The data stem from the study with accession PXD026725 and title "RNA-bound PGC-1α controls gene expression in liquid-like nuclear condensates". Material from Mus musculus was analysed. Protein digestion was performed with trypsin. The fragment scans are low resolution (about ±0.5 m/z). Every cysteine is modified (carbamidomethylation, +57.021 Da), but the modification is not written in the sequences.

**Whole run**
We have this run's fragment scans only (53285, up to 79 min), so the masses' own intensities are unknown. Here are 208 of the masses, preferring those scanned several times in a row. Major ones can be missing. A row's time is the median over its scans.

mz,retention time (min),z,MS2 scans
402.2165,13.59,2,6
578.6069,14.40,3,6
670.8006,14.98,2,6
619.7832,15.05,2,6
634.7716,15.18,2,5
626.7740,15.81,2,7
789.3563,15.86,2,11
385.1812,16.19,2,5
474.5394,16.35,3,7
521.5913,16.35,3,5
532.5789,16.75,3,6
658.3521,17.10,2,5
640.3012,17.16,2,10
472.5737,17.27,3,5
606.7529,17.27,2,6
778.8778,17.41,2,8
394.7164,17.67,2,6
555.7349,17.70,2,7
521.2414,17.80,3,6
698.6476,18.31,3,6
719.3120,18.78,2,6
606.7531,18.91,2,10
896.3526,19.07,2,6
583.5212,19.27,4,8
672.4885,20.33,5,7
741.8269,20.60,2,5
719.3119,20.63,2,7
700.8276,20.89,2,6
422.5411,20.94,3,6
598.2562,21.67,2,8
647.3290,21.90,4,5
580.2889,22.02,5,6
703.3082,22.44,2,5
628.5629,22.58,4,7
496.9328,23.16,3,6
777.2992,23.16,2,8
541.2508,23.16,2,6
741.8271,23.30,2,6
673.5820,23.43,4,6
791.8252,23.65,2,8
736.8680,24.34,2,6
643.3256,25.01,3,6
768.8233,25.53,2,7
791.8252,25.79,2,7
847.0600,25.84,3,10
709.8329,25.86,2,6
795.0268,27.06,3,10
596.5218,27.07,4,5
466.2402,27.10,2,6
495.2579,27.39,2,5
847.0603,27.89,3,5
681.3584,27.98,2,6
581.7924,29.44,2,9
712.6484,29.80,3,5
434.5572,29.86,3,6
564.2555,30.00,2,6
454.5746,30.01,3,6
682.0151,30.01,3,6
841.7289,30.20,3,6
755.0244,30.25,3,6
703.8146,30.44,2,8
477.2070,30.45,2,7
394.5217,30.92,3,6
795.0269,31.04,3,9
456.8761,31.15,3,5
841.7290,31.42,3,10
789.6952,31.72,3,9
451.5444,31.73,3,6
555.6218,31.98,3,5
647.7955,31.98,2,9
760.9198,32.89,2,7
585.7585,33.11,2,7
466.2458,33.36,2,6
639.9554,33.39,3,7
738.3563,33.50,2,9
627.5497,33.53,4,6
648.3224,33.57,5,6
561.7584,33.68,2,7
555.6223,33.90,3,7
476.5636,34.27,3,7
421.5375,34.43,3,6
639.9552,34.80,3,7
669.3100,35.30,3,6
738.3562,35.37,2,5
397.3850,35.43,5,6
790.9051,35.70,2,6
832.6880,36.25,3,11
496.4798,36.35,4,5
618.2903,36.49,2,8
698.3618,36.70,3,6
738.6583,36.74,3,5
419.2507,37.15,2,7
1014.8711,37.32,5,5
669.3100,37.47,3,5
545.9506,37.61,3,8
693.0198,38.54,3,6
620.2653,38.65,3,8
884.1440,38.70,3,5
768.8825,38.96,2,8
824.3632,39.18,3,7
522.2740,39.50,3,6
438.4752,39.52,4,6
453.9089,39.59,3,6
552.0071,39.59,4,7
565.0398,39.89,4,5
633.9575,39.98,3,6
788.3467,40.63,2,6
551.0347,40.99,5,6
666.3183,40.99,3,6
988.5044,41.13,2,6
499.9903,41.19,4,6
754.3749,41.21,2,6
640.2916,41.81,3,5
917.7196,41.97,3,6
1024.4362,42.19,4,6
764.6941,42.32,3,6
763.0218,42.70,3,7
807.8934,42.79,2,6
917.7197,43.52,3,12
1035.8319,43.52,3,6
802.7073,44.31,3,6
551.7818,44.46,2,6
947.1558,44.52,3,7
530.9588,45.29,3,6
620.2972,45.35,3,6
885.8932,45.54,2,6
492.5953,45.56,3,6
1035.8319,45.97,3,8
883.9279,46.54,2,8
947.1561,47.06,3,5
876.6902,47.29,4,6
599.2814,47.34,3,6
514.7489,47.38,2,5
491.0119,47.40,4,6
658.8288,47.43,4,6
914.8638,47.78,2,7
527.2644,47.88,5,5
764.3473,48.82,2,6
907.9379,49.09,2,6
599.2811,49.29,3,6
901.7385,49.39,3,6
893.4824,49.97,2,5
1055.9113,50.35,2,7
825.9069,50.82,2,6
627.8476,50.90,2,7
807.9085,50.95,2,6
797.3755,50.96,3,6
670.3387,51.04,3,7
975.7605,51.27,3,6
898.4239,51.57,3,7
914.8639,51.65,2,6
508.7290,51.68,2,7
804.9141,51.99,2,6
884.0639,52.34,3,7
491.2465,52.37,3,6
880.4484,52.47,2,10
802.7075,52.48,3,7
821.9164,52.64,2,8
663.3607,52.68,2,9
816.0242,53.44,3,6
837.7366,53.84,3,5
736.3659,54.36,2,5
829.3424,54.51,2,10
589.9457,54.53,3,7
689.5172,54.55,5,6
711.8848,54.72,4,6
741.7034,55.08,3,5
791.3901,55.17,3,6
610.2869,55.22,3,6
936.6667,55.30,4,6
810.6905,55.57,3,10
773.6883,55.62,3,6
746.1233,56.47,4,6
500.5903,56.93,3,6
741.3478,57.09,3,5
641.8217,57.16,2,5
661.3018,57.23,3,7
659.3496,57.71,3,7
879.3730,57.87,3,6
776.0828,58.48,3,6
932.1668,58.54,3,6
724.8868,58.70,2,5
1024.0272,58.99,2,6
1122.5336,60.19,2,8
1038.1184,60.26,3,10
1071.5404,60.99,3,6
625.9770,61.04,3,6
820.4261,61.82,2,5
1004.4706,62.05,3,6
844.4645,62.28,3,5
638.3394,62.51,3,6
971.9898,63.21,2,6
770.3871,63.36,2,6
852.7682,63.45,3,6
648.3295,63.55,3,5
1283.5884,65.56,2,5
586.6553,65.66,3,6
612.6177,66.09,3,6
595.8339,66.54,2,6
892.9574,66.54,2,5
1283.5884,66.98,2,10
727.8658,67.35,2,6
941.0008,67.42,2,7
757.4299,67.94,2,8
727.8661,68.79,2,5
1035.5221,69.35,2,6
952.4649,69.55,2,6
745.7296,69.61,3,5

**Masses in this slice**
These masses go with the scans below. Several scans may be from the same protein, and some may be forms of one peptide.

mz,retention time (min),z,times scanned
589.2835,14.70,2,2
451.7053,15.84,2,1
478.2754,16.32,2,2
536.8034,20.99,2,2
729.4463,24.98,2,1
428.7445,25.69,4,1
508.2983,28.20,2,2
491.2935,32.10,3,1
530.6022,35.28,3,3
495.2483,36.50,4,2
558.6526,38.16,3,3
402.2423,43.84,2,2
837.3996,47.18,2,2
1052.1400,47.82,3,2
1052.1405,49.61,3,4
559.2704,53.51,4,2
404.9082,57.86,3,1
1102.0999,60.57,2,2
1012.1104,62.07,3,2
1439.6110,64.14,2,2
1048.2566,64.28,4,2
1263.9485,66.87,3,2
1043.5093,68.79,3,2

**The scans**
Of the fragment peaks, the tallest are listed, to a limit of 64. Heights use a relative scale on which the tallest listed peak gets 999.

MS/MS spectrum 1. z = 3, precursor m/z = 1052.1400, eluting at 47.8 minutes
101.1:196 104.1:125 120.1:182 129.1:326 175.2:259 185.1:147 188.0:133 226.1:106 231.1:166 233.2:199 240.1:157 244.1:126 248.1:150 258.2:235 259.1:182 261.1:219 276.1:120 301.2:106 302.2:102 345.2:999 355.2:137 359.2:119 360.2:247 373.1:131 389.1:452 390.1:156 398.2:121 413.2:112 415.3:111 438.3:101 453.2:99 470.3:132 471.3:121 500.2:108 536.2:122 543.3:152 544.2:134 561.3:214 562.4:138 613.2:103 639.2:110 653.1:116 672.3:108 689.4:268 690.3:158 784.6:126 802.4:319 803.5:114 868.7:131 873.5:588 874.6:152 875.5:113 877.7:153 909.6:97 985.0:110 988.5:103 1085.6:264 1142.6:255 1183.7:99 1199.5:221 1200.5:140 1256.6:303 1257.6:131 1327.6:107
Proposed peptide: MEQFTAQNEEEKTGGM(+15.99)AGGGPDALQTDGLR - 99%
Protein: Synaptopodin-2 (Synpo2, Q91YE8)
Annotated peaks: 104.1 is immonium M, 120.1 is immonium F, 175.2 is y1, 233.2 is a2, 261.1 is b2, 345.2 is y3, 389.1 is b3, 390.1 is b3 isotope, 536.2 is b4, 543.3 is y5-H2O or y10^2, 561.3 is y5, 672.3 is y6-NH3, 689.4 is y6, 802.4 is y7, 803.5 is y7 isotope, 873.5 is y8, 874.6 is y8 isotope, 909.6 is y19^2, 988.5 is y9, 1085.6 is y10, 1142.6 is y11, 1199.5 is y12, 1200.5 is y12 isotope, 1256.6 is y13, 1257.6 is y13 isotope, 1327.6 is y14

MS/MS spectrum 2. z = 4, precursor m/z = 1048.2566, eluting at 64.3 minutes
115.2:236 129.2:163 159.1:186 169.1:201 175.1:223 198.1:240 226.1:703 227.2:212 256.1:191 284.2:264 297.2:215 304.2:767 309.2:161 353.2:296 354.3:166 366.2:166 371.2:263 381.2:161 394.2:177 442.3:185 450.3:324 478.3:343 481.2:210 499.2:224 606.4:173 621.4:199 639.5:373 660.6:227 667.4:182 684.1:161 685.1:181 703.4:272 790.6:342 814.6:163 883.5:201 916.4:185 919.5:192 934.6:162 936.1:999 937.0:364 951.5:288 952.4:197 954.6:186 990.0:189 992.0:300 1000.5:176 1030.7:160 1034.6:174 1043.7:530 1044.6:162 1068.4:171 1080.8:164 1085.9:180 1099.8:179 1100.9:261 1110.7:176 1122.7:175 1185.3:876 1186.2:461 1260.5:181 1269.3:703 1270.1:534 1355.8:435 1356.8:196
Proposed peptide: GVSSPVAGPAQPPPWPQPAPWSQPAFYDSSEQIASRDER - 90%
Protein: Synaptopodin-2 (Synpo2, Q91YE8)
Annotated peaks: 129.2 is a2, 159.1 is immonium W, 175.1 is y1, 226.1 is b3-H2O, 304.2 is y2, 499.2 is a6, 639.5 is y11^2, 790.6 is y20^3, 936.1 is y16^2, 951.5 is b11, 952.4 is b11 isotope, 1080.8 is y28^3, 1185.3 is y20^2, 1269.3 is y22^2

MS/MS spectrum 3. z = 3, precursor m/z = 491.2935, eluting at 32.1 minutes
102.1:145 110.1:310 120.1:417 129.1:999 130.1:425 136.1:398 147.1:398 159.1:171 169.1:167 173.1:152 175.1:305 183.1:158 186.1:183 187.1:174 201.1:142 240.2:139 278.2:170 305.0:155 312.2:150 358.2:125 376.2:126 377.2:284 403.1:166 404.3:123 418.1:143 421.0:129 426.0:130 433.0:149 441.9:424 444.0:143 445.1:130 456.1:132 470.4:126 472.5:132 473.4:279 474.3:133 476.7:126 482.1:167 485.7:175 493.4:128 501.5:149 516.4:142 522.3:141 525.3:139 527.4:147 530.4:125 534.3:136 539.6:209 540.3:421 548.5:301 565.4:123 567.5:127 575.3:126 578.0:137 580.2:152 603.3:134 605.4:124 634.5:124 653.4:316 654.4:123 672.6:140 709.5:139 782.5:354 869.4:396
Proposed peptide: KGKKPLNTLDVMK - 99%
Protein: Synaptopodin-2 (Synpo2, Q91YE8)
Annotated peaks: 129.1 is y1-H2O, 147.1 is y1, 169.1 is b2-NH3, 186.1 is b2, 278.2 is y2, 377.2 is y3, 548.5 is b10^2, 605.4 is y5, 672.6 is y12^2

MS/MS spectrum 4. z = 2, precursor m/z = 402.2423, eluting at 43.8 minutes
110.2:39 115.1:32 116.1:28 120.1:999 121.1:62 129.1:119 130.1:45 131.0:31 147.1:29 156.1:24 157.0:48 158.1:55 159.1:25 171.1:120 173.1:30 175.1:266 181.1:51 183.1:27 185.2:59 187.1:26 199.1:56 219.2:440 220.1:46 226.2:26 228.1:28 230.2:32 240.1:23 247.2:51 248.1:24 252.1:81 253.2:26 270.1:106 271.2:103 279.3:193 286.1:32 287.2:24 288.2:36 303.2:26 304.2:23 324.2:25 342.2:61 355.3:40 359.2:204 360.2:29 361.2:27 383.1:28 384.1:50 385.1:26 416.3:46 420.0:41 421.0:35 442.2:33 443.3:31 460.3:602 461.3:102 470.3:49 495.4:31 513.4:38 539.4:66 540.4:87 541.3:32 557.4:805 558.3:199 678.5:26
Proposed peptide: FVPTALR - 85%
Protein: WW domain-binding protein 11 (Wbp11, Q923D5) (or a close relative)
Annotated peaks: 158.1 is y1-NH3, 175.1 is y1, 219.2 is a2, 247.2 is b2, 270.1 is y2-H2O or y5-H2O^2, 279.3 is y5^2, 288.2 is y2, 342.2 is y3-NH3, 359.2 is y3, 360.2 is y3 isotope, 442.2 is y4-H2O, 460.3 is y4, 461.3 is y4 isotope, 539.4 is y5-H2O, 540.4 is y5-NH3, 541.3 is y5-NH3 isotope, 557.4 is y5, 558.3 is y5 isotope

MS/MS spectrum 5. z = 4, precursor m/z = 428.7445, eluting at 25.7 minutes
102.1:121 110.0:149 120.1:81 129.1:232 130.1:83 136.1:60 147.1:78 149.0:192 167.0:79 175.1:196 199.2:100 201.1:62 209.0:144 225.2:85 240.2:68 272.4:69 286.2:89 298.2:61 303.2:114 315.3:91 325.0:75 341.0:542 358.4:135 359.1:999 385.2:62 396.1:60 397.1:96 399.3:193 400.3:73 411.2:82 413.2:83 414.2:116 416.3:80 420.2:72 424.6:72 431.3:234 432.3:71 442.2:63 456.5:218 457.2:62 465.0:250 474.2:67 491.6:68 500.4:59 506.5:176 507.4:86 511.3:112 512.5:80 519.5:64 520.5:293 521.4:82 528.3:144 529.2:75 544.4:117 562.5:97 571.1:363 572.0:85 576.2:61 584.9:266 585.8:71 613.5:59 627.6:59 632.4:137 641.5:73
Proposed peptide: unidentified

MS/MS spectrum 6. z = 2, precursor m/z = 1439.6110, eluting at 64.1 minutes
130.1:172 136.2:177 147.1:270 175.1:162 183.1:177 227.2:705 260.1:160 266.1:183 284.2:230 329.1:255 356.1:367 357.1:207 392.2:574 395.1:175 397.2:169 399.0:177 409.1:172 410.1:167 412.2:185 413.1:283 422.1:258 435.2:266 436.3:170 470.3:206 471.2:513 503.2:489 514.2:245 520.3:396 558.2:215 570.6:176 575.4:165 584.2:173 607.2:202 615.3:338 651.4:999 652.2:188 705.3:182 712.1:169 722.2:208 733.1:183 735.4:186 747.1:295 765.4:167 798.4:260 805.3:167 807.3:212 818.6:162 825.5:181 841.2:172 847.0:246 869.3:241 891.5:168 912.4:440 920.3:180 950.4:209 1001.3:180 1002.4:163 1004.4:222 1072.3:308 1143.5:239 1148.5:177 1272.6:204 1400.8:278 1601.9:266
Proposed peptide: GTGGDSGPEEDYLSLGAEACNFMQSSAK - 90%
Protein: Synaptopodin-2 (Synpo2, Q91YE8)
Annotated peaks: 130.1 is y1-NH3, 136.2 is immonium Y, 147.1 is y1, 392.2 is y4, 503.2 is y5-NH3, 514.2 is b7-H2O, 520.3 is y5, 651.4 is y6, 798.4 is y7, 869.3 is b10-H2O, 912.4 is y8, 1072.3 is y9, 1143.5 is y10, 1272.6 is y11

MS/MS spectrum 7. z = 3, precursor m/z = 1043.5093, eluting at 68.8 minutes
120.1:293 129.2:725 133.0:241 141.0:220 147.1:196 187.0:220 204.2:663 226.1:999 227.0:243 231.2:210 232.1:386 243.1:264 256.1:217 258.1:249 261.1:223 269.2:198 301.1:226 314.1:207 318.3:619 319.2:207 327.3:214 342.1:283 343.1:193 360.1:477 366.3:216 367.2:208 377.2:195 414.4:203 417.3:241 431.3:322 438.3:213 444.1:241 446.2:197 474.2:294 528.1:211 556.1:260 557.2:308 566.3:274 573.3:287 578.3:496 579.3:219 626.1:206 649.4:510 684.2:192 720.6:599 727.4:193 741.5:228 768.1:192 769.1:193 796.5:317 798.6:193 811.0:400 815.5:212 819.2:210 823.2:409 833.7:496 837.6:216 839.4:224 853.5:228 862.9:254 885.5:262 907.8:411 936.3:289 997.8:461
Proposed peptide: CAQNVQLYGTPKPCQYCNIIAAFIGNK - 99%
Protein: Protein FAM76A (Fam76a, Q922G2)
Annotated peaks: 120.1 is immonium F, 129.2 is y1-H2O, 147.1 is y1, 204.2 is a2, 232.1 is b2, 261.1 is y2, 318.3 is y3, 342.1 is b3-H2O, 360.1 is b3, 417.3 is y8^2, 431.3 is y4, 446.2 is a4, 474.2 is b4, 573.3 is b5, 578.3 is y5, 579.3 is y5 isotope, 649.4 is y6, 720.6 is y7 or b13-H2O^2, 796.5 is b7-H2O, 833.7 is y8, 997.8 is y17^2

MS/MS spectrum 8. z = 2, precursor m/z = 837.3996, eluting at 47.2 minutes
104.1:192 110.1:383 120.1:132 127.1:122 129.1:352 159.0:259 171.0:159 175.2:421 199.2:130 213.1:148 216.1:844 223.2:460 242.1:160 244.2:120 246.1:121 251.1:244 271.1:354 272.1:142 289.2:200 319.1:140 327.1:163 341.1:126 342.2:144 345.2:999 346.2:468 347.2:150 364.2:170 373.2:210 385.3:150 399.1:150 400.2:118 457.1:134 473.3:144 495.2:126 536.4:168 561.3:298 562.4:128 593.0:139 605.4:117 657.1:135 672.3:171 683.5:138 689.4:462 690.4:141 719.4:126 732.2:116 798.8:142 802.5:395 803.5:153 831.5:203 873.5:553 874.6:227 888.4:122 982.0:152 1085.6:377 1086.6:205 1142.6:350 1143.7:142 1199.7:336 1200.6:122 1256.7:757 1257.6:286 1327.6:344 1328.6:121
Against scan 1, this peptide measures about 1480.61 Da lighter. The peaks in common include scan 1's y6, y7, y8, y10, y11, y12, y13 and y14.
Proposed peptide: TGGMAGGGPDALQTDGLR - 99%
Protein: Synaptopodin-2 (Synpo2, Q91YE8)
Annotated peaks: 104.1 is immonium M, 159.0 is b2, 175.2 is y1, 216.1 is b3, 319.1 is a4, 345.2 is y3, 347.2 is b4, 457.1 is b6-H2O, 561.3 is y5, 562.4 is y5 isotope, 672.3 is y6-NH3, 689.4 is y6, 690.4 is y6 isotope, 802.5 is y7, 803.5 is y7 isotope, 873.5 is y8, 874.6 is y8 isotope, 1085.6 is y10, 1086.6 is y10 isotope, 1142.6 is y11, 1143.7 is y11 isotope, 1199.7 is y12, 1200.6 is y12 isotope, 1256.7 is y13, 1257.6 is y13 isotope, 1327.6 is y14, 1328.6 is y14 isotope

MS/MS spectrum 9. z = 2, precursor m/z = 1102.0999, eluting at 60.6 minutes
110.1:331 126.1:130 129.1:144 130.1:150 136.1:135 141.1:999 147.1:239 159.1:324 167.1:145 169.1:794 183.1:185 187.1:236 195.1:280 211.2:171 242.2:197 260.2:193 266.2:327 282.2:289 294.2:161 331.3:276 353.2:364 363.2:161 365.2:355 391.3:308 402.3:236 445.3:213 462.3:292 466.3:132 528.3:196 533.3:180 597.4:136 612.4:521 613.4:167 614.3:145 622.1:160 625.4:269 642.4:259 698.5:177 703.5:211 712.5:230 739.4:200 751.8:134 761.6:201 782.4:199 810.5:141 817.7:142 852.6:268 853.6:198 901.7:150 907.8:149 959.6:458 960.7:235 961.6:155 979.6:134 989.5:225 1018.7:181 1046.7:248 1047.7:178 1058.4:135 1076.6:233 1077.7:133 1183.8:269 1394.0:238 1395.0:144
Proposed peptide: APPPVAYNPIHSPSYPLAAIK - 99%
Protein: Synaptopodin-2 (Synpo2, Q91YE8)
Annotated peaks: 110.1 is immonium H, 129.1 is y1-H2O, 130.1 is y1-NH3, 136.1 is immonium Y, 141.1 is a2, 147.1 is y1, 169.1 is b2, 242.2 is y2-H2O, 260.2 is y2, 266.2 is b3, 331.3 is y3, 363.2 is b4, 402.3 is y4, 462.3 is b5, 533.3 is b6, 612.4 is y6, 613.4 is y6 isotope, 782.4 is a8, 810.5 is b8, 901.7 is b17^2, 959.6 is y9, 960.7 is y9 isotope, 1046.7 is y10, 1047.7 is y10 isotope, 1183.8 is y11, 1394.0 is y13, 1395.0 is y13 isotope

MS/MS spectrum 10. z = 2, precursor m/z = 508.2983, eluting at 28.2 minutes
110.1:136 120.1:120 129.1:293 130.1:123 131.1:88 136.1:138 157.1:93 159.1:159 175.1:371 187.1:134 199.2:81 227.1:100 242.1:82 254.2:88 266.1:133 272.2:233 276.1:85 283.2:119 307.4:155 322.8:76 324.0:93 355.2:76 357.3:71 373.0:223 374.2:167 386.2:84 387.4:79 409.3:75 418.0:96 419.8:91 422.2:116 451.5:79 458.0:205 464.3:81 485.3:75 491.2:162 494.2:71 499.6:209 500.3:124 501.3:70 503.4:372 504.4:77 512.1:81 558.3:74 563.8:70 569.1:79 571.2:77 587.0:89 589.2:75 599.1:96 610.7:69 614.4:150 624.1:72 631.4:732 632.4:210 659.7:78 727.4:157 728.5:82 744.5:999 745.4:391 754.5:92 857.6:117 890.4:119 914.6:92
Proposed peptide: TGILQEAKR - 99%
Protein: Synaptopodin-2 (Synpo2, Q91YE8)
Annotated peaks: 157.1 is y1-H2O, 159.1 is b2, 175.1 is y1, 254.2 is b3-H2O, 272.2 is b3, 373.0 is y6^2, 374.2 is y3, 458.0 is y8^2, 499.6 is precursor-H2O^2, 503.4 is y4, 504.4 is y4 isotope, 631.4 is y5, 632.4 is y5 isotope, 727.4 is y6-NH3, 728.5 is y6-NH3 isotope, 744.5 is y6, 745.4 is y6 isotope, 857.6 is y7, 914.6 is y8

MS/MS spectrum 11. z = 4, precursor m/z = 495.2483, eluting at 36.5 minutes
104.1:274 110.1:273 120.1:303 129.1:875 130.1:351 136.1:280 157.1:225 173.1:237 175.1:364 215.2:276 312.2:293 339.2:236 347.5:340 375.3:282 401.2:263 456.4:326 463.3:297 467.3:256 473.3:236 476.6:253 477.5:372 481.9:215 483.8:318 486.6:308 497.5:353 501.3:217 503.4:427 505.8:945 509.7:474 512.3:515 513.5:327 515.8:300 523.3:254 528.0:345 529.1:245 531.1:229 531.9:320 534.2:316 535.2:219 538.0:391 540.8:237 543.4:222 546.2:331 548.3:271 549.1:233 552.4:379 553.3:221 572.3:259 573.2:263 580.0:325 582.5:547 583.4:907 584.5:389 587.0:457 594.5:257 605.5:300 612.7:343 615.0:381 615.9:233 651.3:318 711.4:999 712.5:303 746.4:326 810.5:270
Proposed peptide: MEKYVVDSDTVQAHTVR - 99%
Protein: Synaptopodin-2 (Synpo2, Q91YE8)
Annotated peaks: 104.1 is immonium M, 110.1 is immonium H, 136.1 is immonium Y, 157.1 is y1-H2O, 175.1 is y1, 375.3 is y3, 456.4 is y8^2, 476.6 is b8^2 or y13^3, 512.3 is y4, 552.4 is b4, 583.4 is y5, 584.5 is y5 isotope, 615.0 is y11^2, 651.3 is b5, 711.4 is y6, 712.5 is y6 isotope, 810.5 is y7

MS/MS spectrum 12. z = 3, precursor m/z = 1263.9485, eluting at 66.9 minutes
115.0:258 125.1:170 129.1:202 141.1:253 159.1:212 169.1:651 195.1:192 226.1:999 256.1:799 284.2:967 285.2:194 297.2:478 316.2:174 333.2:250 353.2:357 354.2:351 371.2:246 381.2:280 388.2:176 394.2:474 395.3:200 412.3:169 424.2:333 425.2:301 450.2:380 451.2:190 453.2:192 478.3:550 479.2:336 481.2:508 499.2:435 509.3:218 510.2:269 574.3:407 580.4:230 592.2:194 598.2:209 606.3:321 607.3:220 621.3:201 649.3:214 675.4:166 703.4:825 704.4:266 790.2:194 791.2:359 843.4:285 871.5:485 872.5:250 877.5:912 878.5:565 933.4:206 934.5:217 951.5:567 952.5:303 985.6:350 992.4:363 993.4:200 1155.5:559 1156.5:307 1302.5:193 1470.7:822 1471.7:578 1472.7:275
Proposed peptide: GVSSPVAGPAQPPPWPQPAPWSQPAFYDSSEQIASR - 90%
Protein: Synaptopodin-2 (Synpo2, Q91YE8)
Annotated peaks: 129.1 is a2, 159.1 is immonium W, 226.1 is b3-H2O, 316.2 is y3-NH3, 333.2 is y3, 412.3 is b10^2, 509.3 is b6-H2O, 510.2 is b6-NH3, 574.3 is y5, 580.4 is b7-H2O, 598.2 is b7, 703.4 is y6, 704.4 is y6 isotope, 843.4 is y15^2, 877.5 is y8, 878.5 is y8 isotope, 933.4 is b11-H2O, 934.5 is b11-NH3, 951.5 is b11, 952.5 is b11 isotope, 992.4 is y9, 993.4 is y9 isotope, 1155.5 is y10, 1156.5 is y10 isotope, 1302.5 is y11, 1470.7 is y13, 1471.7 is y13 isotope

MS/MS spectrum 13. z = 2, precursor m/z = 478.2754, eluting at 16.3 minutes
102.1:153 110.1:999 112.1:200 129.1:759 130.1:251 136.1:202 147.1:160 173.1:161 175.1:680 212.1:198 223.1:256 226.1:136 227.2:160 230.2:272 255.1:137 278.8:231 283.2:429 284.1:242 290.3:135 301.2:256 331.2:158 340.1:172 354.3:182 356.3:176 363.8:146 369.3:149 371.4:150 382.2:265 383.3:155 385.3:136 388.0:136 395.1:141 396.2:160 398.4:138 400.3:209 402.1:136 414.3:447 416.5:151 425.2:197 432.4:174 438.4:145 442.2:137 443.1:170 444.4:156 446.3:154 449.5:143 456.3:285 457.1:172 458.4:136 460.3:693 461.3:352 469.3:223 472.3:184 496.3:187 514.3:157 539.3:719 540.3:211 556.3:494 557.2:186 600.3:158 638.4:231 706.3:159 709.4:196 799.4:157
Proposed peptide: GATAVPQRR - 99%
Protein: WW domain-binding protein 11 (Wbp11, Q923D5)
Annotated peaks: 129.1 is b2, 175.1 is y1, 212.1 is b3-H2O, 230.2 is b3, 278.8 is y4^2, 283.2 is b4-H2O, 301.2 is b4, 331.2 is y2, 363.8 is y6^2, 382.2 is b5-H2O, 400.3 is b5, 414.3 is y7^2, 539.3 is y4-NH3, 540.3 is y4-NH3 isotope, 556.3 is y4, 557.2 is y4 isotope, 638.4 is y5-NH3, 709.4 is y6-NH3

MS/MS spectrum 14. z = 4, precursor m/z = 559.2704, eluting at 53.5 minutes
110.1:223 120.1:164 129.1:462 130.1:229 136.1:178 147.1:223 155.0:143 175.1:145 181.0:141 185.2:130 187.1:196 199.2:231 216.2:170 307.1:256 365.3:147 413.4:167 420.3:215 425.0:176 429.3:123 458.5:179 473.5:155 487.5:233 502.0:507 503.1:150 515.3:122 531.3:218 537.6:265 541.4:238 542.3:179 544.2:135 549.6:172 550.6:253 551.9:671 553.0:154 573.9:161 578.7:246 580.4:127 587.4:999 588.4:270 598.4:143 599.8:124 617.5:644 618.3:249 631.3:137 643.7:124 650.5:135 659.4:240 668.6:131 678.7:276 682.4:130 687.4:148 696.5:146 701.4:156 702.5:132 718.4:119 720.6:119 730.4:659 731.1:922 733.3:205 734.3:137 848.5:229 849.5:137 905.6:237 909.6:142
Proposed peptide: CHQRFPFEALSQGQQLCK - 99%
Protein: Protein FAM76A (Fam76a, Q922G2)
Annotated peaks: 110.1 is immonium H, 120.1 is immonium F, 129.1 is y1-H2O, 147.1 is y1, 307.1 is y2, 365.3 is b5^2, 420.3 is y3, 487.5 is b7^2, 531.3 is y9^2 or y4-NH3, 551.9 is b8^2, 587.4 is b9^2, 631.3 is y11^2, 687.4 is b11^2, 733.3 is y6

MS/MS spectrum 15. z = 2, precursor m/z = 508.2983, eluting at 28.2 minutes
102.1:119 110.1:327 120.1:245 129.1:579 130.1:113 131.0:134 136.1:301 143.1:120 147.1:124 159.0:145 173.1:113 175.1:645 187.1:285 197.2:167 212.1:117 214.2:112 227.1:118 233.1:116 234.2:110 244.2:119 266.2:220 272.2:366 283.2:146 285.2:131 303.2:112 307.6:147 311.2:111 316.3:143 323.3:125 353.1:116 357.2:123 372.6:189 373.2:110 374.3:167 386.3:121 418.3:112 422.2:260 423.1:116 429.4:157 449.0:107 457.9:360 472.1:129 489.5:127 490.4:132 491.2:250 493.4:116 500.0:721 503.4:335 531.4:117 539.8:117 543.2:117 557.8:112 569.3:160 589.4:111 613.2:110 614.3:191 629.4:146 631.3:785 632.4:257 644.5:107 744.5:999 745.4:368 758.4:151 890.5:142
Same precursor as scan 10 and at about the same time. Recurring here: that scan's b2, b3, y1, y3, y4, y5, y6 and y8^2.
Proposed peptide: TGILQEAKR - 99%
Protein: Synaptopodin-2 (Synpo2, Q91YE8)
Annotated peaks: 131.0 is a2, 159.0 is b2, 175.1 is y1, 244.2 is a3, 272.2 is b3, 303.2 is y2, 316.3 is y5^2, 357.2 is y3-NH3 or a4, 374.3 is y3, 429.4 is y7^2, 457.9 is y8^2, 503.4 is y4, 631.3 is y5, 632.4 is y5 isotope, 744.5 is y6, 745.4 is y6 isotope

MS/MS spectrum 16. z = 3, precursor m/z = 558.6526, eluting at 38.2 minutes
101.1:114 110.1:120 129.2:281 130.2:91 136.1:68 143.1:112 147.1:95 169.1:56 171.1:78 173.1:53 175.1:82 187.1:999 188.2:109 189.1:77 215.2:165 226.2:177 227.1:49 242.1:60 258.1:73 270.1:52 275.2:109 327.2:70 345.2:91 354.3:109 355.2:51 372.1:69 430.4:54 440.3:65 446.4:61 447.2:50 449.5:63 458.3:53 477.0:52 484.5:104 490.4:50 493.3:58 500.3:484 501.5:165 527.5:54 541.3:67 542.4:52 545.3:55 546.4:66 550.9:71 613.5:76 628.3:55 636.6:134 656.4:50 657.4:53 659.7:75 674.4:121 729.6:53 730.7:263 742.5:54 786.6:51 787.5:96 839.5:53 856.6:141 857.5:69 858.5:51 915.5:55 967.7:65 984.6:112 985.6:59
Proposed peptide: TLSTSSIQNEIPKKK - 99%
Protein: Protein FAM76A (Fam76a, Q922G2)
Annotated peaks: 129.2 is y1-H2O, 147.1 is y1, 187.1 is a2, 215.2 is b2, 275.2 is y2, 490.4 is b5, 500.3 is y4, 501.5 is y4 isotope, 613.5 is y5, 636.6 is y11^2 or b12^2, 730.7 is y13^2, 742.5 is y6, 839.5 is y7-NH3, 856.6 is y7, 857.5 is y7 isotope, 984.6 is y8, 985.6 is y8 isotope

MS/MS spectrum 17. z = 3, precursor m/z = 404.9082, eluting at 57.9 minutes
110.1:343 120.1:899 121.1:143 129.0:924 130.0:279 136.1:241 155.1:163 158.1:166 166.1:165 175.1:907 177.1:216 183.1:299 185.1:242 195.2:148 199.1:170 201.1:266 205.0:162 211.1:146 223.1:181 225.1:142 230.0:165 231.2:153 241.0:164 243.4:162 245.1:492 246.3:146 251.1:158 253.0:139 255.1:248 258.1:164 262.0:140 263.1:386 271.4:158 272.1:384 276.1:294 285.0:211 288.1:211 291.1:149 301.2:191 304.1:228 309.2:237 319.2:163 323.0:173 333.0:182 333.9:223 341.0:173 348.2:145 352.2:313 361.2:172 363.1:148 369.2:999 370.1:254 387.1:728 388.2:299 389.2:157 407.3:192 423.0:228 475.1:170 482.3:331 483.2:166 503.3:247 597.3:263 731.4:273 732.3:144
Proposed peptide: KVGFALDLPPR - 99%
Protein: WW domain-binding protein 11 (Wbp11, Q923D5)
Annotated peaks: 120.1 is immonium F, 158.1 is y1-NH3, 175.1 is y1, 211.1 is b2-NH3, 272.1 is y2, 369.2 is y3, 370.1 is y3 isotope, 423.0 is b8^2, 482.3 is y4, 503.3 is b5, 597.3 is y5, 731.4 is b7, 732.3 is b7 isotope

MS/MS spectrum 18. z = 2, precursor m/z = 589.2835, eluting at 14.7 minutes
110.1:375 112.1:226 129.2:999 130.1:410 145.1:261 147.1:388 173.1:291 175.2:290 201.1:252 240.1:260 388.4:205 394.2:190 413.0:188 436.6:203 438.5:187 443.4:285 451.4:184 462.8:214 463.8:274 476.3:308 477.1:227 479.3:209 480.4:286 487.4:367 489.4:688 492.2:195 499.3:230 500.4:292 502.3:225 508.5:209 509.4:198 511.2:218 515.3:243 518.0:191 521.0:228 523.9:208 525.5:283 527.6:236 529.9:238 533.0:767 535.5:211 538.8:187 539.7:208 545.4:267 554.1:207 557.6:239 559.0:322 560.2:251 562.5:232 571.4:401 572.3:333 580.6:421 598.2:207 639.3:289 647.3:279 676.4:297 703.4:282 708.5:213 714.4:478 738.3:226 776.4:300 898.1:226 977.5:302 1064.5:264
Proposed peptide: LSGGSHYNSQK - 99%
Protein: Protein FAM76A (Fam76a, Q922G2)
Annotated peaks: 110.1 is immonium H, 129.2 is y1-H2O, 147.1 is y1, 173.1 is a2, 201.1 is b2, 240.1 is b3-H2O, 476.3 is y4, 489.4 is y9^2, 533.0 is y10^2, 580.6 is precursor-H2O^2, 639.3 is y5, 776.4 is y6, 977.5 is y9, 1064.5 is y10

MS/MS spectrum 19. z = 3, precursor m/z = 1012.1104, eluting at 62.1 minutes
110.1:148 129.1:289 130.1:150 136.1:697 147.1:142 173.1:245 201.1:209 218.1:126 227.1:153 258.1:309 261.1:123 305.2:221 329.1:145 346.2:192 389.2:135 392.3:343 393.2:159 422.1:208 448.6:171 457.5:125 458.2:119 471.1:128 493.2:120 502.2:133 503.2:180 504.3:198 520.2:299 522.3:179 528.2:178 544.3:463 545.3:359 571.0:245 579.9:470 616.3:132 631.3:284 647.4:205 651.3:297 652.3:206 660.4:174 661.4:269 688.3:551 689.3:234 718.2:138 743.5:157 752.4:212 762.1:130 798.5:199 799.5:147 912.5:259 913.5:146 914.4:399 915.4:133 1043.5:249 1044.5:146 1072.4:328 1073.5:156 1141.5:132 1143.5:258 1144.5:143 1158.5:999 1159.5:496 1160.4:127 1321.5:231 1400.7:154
Relative to scan 6, the neutral mass is about 156.10 Da heavier. Shared peaks include scan 6's y1, y4, y5, y6, y7, y8, y9 and y10.
Proposed peptide: RGTGGDSGPEEDYLSLGAEACNFMQSSAK - 99%
Protein: Synaptopodin-2 (Synpo2, Q91YE8)
Annotated peaks: 129.1 is a1 or y1-H2O, 136.1 is immonium Y, 147.1 is y1, 201.1 is y2-NH3, 218.1 is y2, 305.2 is y3, 392.3 is y4, 458.2 is b10^2, 503.2 is y5-NH3, 520.2 is y5, 522.3 is b11^2, 544.3 is b6, 579.9 is b12^2, 631.3 is b7, 651.3 is y6, 661.4 is b13^2, 688.3 is b8, 689.3 is b8 isotope, 718.2 is b14^2, 752.4 is b15-H2O^2, 798.5 is y7, 912.5 is y8, 913.5 is y8 isotope, 914.4 is b10, 915.4 is b10 isotope, 1043.5 is b11, 1044.5 is b11 isotope, 1072.4 is y9, 1073.5 is y9 isotope, 1141.5 is b12-NH3, 1143.5 is y10, 1144.5 is y10 isotope, 1158.5 is b12, 1159.5 is b12 isotope, 1321.5 is b13, 1400.7 is y13

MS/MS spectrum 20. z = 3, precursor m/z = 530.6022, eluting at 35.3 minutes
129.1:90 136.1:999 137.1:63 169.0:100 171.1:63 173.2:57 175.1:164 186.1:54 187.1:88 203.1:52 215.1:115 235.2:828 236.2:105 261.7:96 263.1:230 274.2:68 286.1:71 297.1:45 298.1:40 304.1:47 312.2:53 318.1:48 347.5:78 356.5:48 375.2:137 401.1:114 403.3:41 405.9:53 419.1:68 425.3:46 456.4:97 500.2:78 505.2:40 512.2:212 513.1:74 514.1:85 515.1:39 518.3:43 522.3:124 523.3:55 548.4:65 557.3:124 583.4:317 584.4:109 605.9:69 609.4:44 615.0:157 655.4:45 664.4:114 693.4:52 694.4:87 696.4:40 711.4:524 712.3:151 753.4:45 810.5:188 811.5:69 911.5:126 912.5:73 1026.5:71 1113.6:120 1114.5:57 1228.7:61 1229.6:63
Relative to scan 11, the neutral mass is about 388.18 Da lighter. Shared peaks include scan 11's y1, y3, y4, y5, y6, y7, y8^2 and y11^2. Shifted by that mass: that scan's b5 to 263.1 (b2 here).
Proposed peptide: YVVDSDTVQAHTVR - 99%
Protein: Synaptopodin-2 (Synpo2, Q91YE8)
Annotated peaks: 136.1 is immonium Y, 175.1 is y1, 235.2 is a2, 263.1 is b2, 274.2 is y2, 375.2 is y3, 405.9 is y7^2, 456.4 is y8^2, 512.2 is y4, 513.1 is y4 isotope, 514.1 is y9^2, 557.3 is y10^2, 583.4 is y5, 584.4 is y5 isotope, 605.9 is y11-H2O^2, 615.0 is y11^2, 655.4 is y12-H2O^2, 664.4 is y12^2, 693.4 is y6-H2O, 694.4 is y6-NH3, 711.4 is y6, 712.3 is y6 isotope, 810.5 is y7, 811.5 is y7 isotope, 911.5 is y8, 912.5 is y8 isotope, 1026.5 is y9, 1113.6 is y10, 1114.5 is y10 isotope, 1228.7 is y11

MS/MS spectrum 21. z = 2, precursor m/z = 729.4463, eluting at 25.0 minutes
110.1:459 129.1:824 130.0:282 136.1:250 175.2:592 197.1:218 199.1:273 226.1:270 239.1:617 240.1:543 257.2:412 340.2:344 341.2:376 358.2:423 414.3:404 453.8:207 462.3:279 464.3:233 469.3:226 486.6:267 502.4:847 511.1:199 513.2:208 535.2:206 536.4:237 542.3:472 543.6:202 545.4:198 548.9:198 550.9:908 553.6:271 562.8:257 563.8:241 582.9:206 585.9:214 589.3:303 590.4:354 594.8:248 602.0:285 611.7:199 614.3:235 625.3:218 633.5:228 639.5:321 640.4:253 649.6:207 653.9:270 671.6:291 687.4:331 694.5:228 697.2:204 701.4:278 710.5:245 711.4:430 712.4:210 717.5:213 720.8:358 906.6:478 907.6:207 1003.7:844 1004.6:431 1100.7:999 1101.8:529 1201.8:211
Proposed peptide: QKTPPPVAPKPAVK - 99%
Protein: Synaptopodin-2 (Synpo2, Q91YE8)
Annotated peaks: 129.1 is y1-H2O, 239.1 is b2-H2O, 257.2 is b2, 340.2 is b3-H2O, 341.2 is b3-NH3, 358.2 is b3, 414.3 is y4, 453.8 is y9^2, 502.4 is y10^2, 542.3 is y5, 550.9 is y11^2, 639.5 is y6, 710.5 is y7, 720.8 is precursor-H2O^2, 906.6 is y9, 907.6 is y9 isotope, 1003.7 is y10, 1004.6 is y10 isotope, 1100.7 is y11, 1101.8 is y11 isotope, 1201.8 is y12

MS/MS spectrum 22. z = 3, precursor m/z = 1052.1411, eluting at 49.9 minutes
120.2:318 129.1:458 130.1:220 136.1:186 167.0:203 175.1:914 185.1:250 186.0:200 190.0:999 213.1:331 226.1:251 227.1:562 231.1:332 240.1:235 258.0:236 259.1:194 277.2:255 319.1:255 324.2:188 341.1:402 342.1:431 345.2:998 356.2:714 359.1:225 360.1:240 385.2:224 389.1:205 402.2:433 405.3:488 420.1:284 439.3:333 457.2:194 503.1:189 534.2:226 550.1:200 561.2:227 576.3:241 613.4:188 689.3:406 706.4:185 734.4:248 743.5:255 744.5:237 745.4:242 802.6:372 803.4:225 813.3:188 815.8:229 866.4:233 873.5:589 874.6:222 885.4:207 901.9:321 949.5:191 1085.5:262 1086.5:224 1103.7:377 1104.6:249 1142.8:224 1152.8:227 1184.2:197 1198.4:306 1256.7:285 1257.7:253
The same precursor as scan 1, but 2 min later. A modification may sit on another residue here, which would move the fragments between the two sites. Recurring here: scan 1's y1, y3, y5, y6, y7, y8, y10 and y13.
Proposed peptide: M(+15.99)EQFTAQNEEEKTGGMAGGGPDALQTDGLR - 90%
Protein: Synaptopodin-2 (Synpo2, Q91YE8)
Annotated peaks: 120.2 is immonium F, 175.1 is y1, 277.2 is b2, 345.2 is y3, 405.3 is b3, 534.2 is b4-H2O, 561.2 is y5, 689.3 is y6, 706.4 is b6-H2O, 802.6 is y7, 803.4 is y7 isotope, 873.5 is y8, 874.6 is y8 isotope, 901.9 is y19^2, 949.5 is b8-NH3, 1085.5 is y10, 1086.5 is y10 isotope, 1256.7 is y13, 1257.7 is y13 isotope

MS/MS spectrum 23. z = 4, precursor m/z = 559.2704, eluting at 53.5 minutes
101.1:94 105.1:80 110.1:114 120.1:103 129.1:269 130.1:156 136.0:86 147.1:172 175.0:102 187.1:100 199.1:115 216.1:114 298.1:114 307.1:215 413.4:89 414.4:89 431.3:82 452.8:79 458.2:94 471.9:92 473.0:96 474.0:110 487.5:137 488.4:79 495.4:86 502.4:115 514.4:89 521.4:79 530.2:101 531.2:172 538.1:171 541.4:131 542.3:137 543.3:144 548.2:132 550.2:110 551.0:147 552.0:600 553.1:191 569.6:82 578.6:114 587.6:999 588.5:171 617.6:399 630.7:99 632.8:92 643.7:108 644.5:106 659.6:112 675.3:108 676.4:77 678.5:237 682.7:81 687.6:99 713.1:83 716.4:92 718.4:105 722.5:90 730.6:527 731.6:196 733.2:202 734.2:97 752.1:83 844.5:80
The same precursor as scan 14 and at about the same time. Recurring here: scan 14's b7^2, b8^2, b9^2, b11^2, y1, y2 and y6.
Proposed peptide: CHQRFPFEALSQGQQLCK - 99%
Protein: Protein FAM76A (Fam76a, Q922G2)
Annotated peaks: 110.1 is immonium H, 120.1 is immonium F, 129.1 is y1-H2O, 147.1 is y1, 298.1 is b2, 307.1 is y2, 487.5 is b7^2, 530.2 is y4-H2O, 531.2 is y9^2 or y4-NH3, 548.2 is y4, 552.0 is b8^2, 587.6 is b9^2, 643.7 is b10^2, 687.6 is b11^2, 733.2 is y6, 734.2 is y6 isotope

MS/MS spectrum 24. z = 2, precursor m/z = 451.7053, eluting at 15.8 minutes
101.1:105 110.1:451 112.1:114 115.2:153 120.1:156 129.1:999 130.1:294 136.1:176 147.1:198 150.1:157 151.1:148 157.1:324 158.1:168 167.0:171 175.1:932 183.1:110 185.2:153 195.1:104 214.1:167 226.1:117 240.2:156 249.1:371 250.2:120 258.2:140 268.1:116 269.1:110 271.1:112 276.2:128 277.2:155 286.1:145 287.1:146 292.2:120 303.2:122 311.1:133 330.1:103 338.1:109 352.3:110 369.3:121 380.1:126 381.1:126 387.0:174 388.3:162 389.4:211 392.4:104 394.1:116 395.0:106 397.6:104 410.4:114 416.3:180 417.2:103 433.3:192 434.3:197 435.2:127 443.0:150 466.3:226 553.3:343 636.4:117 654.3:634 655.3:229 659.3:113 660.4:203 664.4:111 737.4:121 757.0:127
Proposed peptide: TM(+15.99)TSYQR - 99%
Protein: Synaptopodin-2 (Synpo2, Q91YE8)
Annotated peaks: 136.1 is immonium Y, 157.1 is y1-H2O, 175.1 is y1, 249.1 is b2, 277.2 is y4^2, 286.1 is y2-NH3, 303.2 is y2, 466.3 is y3, 553.3 is y4, 654.3 is y5, 655.3 is y5 isotope

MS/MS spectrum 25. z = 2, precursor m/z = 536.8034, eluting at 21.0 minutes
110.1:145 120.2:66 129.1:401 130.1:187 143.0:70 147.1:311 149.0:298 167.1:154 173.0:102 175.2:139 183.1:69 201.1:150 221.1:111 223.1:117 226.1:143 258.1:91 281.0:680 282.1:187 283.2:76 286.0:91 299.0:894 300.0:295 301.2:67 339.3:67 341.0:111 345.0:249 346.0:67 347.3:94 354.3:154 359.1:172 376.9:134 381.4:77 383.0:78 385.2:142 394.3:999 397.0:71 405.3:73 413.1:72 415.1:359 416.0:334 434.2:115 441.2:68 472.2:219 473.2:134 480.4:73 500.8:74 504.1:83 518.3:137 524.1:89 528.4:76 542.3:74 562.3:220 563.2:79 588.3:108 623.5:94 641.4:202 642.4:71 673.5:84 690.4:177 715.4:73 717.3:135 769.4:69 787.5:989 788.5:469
Proposed peptide: DGLPQKSTVK - 99%
Protein: Synaptopodin-2 (Synpo2, Q91YE8)
Annotated peaks: 129.1 is y1-H2O, 147.1 is y1, 173.0 is b2, 258.1 is a3, 286.0 is b3, 347.3 is y3, 383.0 is b4, 394.3 is y7^2, 434.2 is y4, 562.3 is y5, 563.2 is y5 isotope, 673.5 is y6-NH3, 690.4 is y6, 769.4 is y7-H2O, 787.5 is y7, 788.5 is y7 isotope

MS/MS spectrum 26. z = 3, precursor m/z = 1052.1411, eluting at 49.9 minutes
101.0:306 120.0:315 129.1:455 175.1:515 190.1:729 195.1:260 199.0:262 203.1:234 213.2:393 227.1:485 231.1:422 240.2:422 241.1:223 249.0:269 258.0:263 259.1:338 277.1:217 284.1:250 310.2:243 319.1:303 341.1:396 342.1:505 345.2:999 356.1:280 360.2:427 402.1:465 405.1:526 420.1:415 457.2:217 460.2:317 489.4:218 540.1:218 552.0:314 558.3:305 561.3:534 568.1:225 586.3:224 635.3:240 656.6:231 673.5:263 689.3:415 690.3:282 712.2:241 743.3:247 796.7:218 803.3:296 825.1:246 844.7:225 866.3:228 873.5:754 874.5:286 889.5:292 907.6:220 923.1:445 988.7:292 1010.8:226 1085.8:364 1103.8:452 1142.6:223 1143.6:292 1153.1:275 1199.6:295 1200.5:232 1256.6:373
The same precursor as scan 22 and at about the same time. The peaks in common include scan 22's b2, b3, y1, y3, y5, y6, y8 and y13.
Proposed peptide: M(+15.99)EQFTAQNEEEKTGGMAGGGPDALQTDGLR - 99%
Protein: Synaptopodin-2 (Synpo2, Q91YE8)
Annotated peaks: 120.0 is immonium F, 175.1 is y1, 203.1 is b3^2, 249.0 is a2, 259.1 is b2-H2O, 277.1 is b2, 345.2 is y3, 405.1 is b3, 460.2 is y4, 561.3 is y5, 635.3 is b5-H2O, 689.3 is y6, 873.5 is y8, 874.5 is y8 isotope, 1142.6 is y11, 1199.6 is y12, 1200.5 is y12 isotope, 1256.6 is y13

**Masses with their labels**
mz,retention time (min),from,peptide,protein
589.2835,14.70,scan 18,LSGGSHYNSQK,Fam76a
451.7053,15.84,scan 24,TM(+15.99)TSYQR,Synpo2
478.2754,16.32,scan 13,GATAVPQRR,Wbp11
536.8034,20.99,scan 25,DGLPQKSTVK,Synpo2
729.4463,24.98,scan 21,QKTPPPVAPKPAVK,Synpo2
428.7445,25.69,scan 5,unknown,-
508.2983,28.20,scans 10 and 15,TGILQEAKR,Synpo2
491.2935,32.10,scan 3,KGKKPLNTLDVMK,Synpo2
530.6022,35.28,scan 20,YVVDSDTVQAHTVR,Synpo2
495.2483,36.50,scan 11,MEKYVVDSDTVQAHTVR,Synpo2
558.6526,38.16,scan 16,TLSTSSIQNEIPKKK,Fam76a
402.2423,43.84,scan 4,FVPTALR,Wbp11 (or a close relative)
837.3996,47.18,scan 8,TGGMAGGGPDALQTDGLR,Synpo2
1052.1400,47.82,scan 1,MEQFTAQNEEEKTGGM(+15.99)AGGGPDALQTDGLR,Synpo2
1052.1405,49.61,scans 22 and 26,M(+15.99)EQFTAQNEEEKTGGMAGGGPDALQTDGLR,Synpo2
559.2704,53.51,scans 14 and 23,CHQRFPFEALSQGQQLCK,Fam76a
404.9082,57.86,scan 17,KVGFALDLPPR,Wbp11
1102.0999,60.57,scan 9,APPPVAYNPIHSPSYPLAAIK,Synpo2
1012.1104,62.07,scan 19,RGTGGDSGPEEDYLSLGAEACNFMQSSAK,Synpo2
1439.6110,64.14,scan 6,GTGGDSGPEEDYLSLGAEACNFMQSSAK,Synpo2
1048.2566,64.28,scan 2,GVSSPVAGPAQPPPWPQPAPWSQPAFYDSSEQIASRDER,Synpo2
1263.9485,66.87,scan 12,GVSSPVAGPAQPPPWPQPAPWSQPAFYDSSEQIASR,Synpo2
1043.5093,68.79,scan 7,CAQNVQLYGTPKPCQYCNIIAAFIGNK,Fam76a

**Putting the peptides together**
- Scans 1, 2, 3, 6, 8, 9, 10, 11, 12, 15, 19, 20, 21, 22, 24, 25 and 26: 14 peptides of Synaptopodin-2 (Synpo2, Q91YE8). These scans cover residues 495-531, 627-665, 673-681, 713-755, 876-892, 912-932, 947-959 and 979-988 of its 1087 residues.
- Scans 4, 13 and 17: 3 peptides of WW domain-binding protein 11 (Wbp11, Q923D5). These scans cover residues 218-228, 578-584 and 591-599 of its 641 residues. 1 of the peptides could also come from a close relative.
- Scans 7, 14, 16, 18 and 23: 4 peptides of Protein FAM76A (Fam76a, Q922G2). These scans cover residues 10-27, 58-84 and 163-188 of its 307 residues.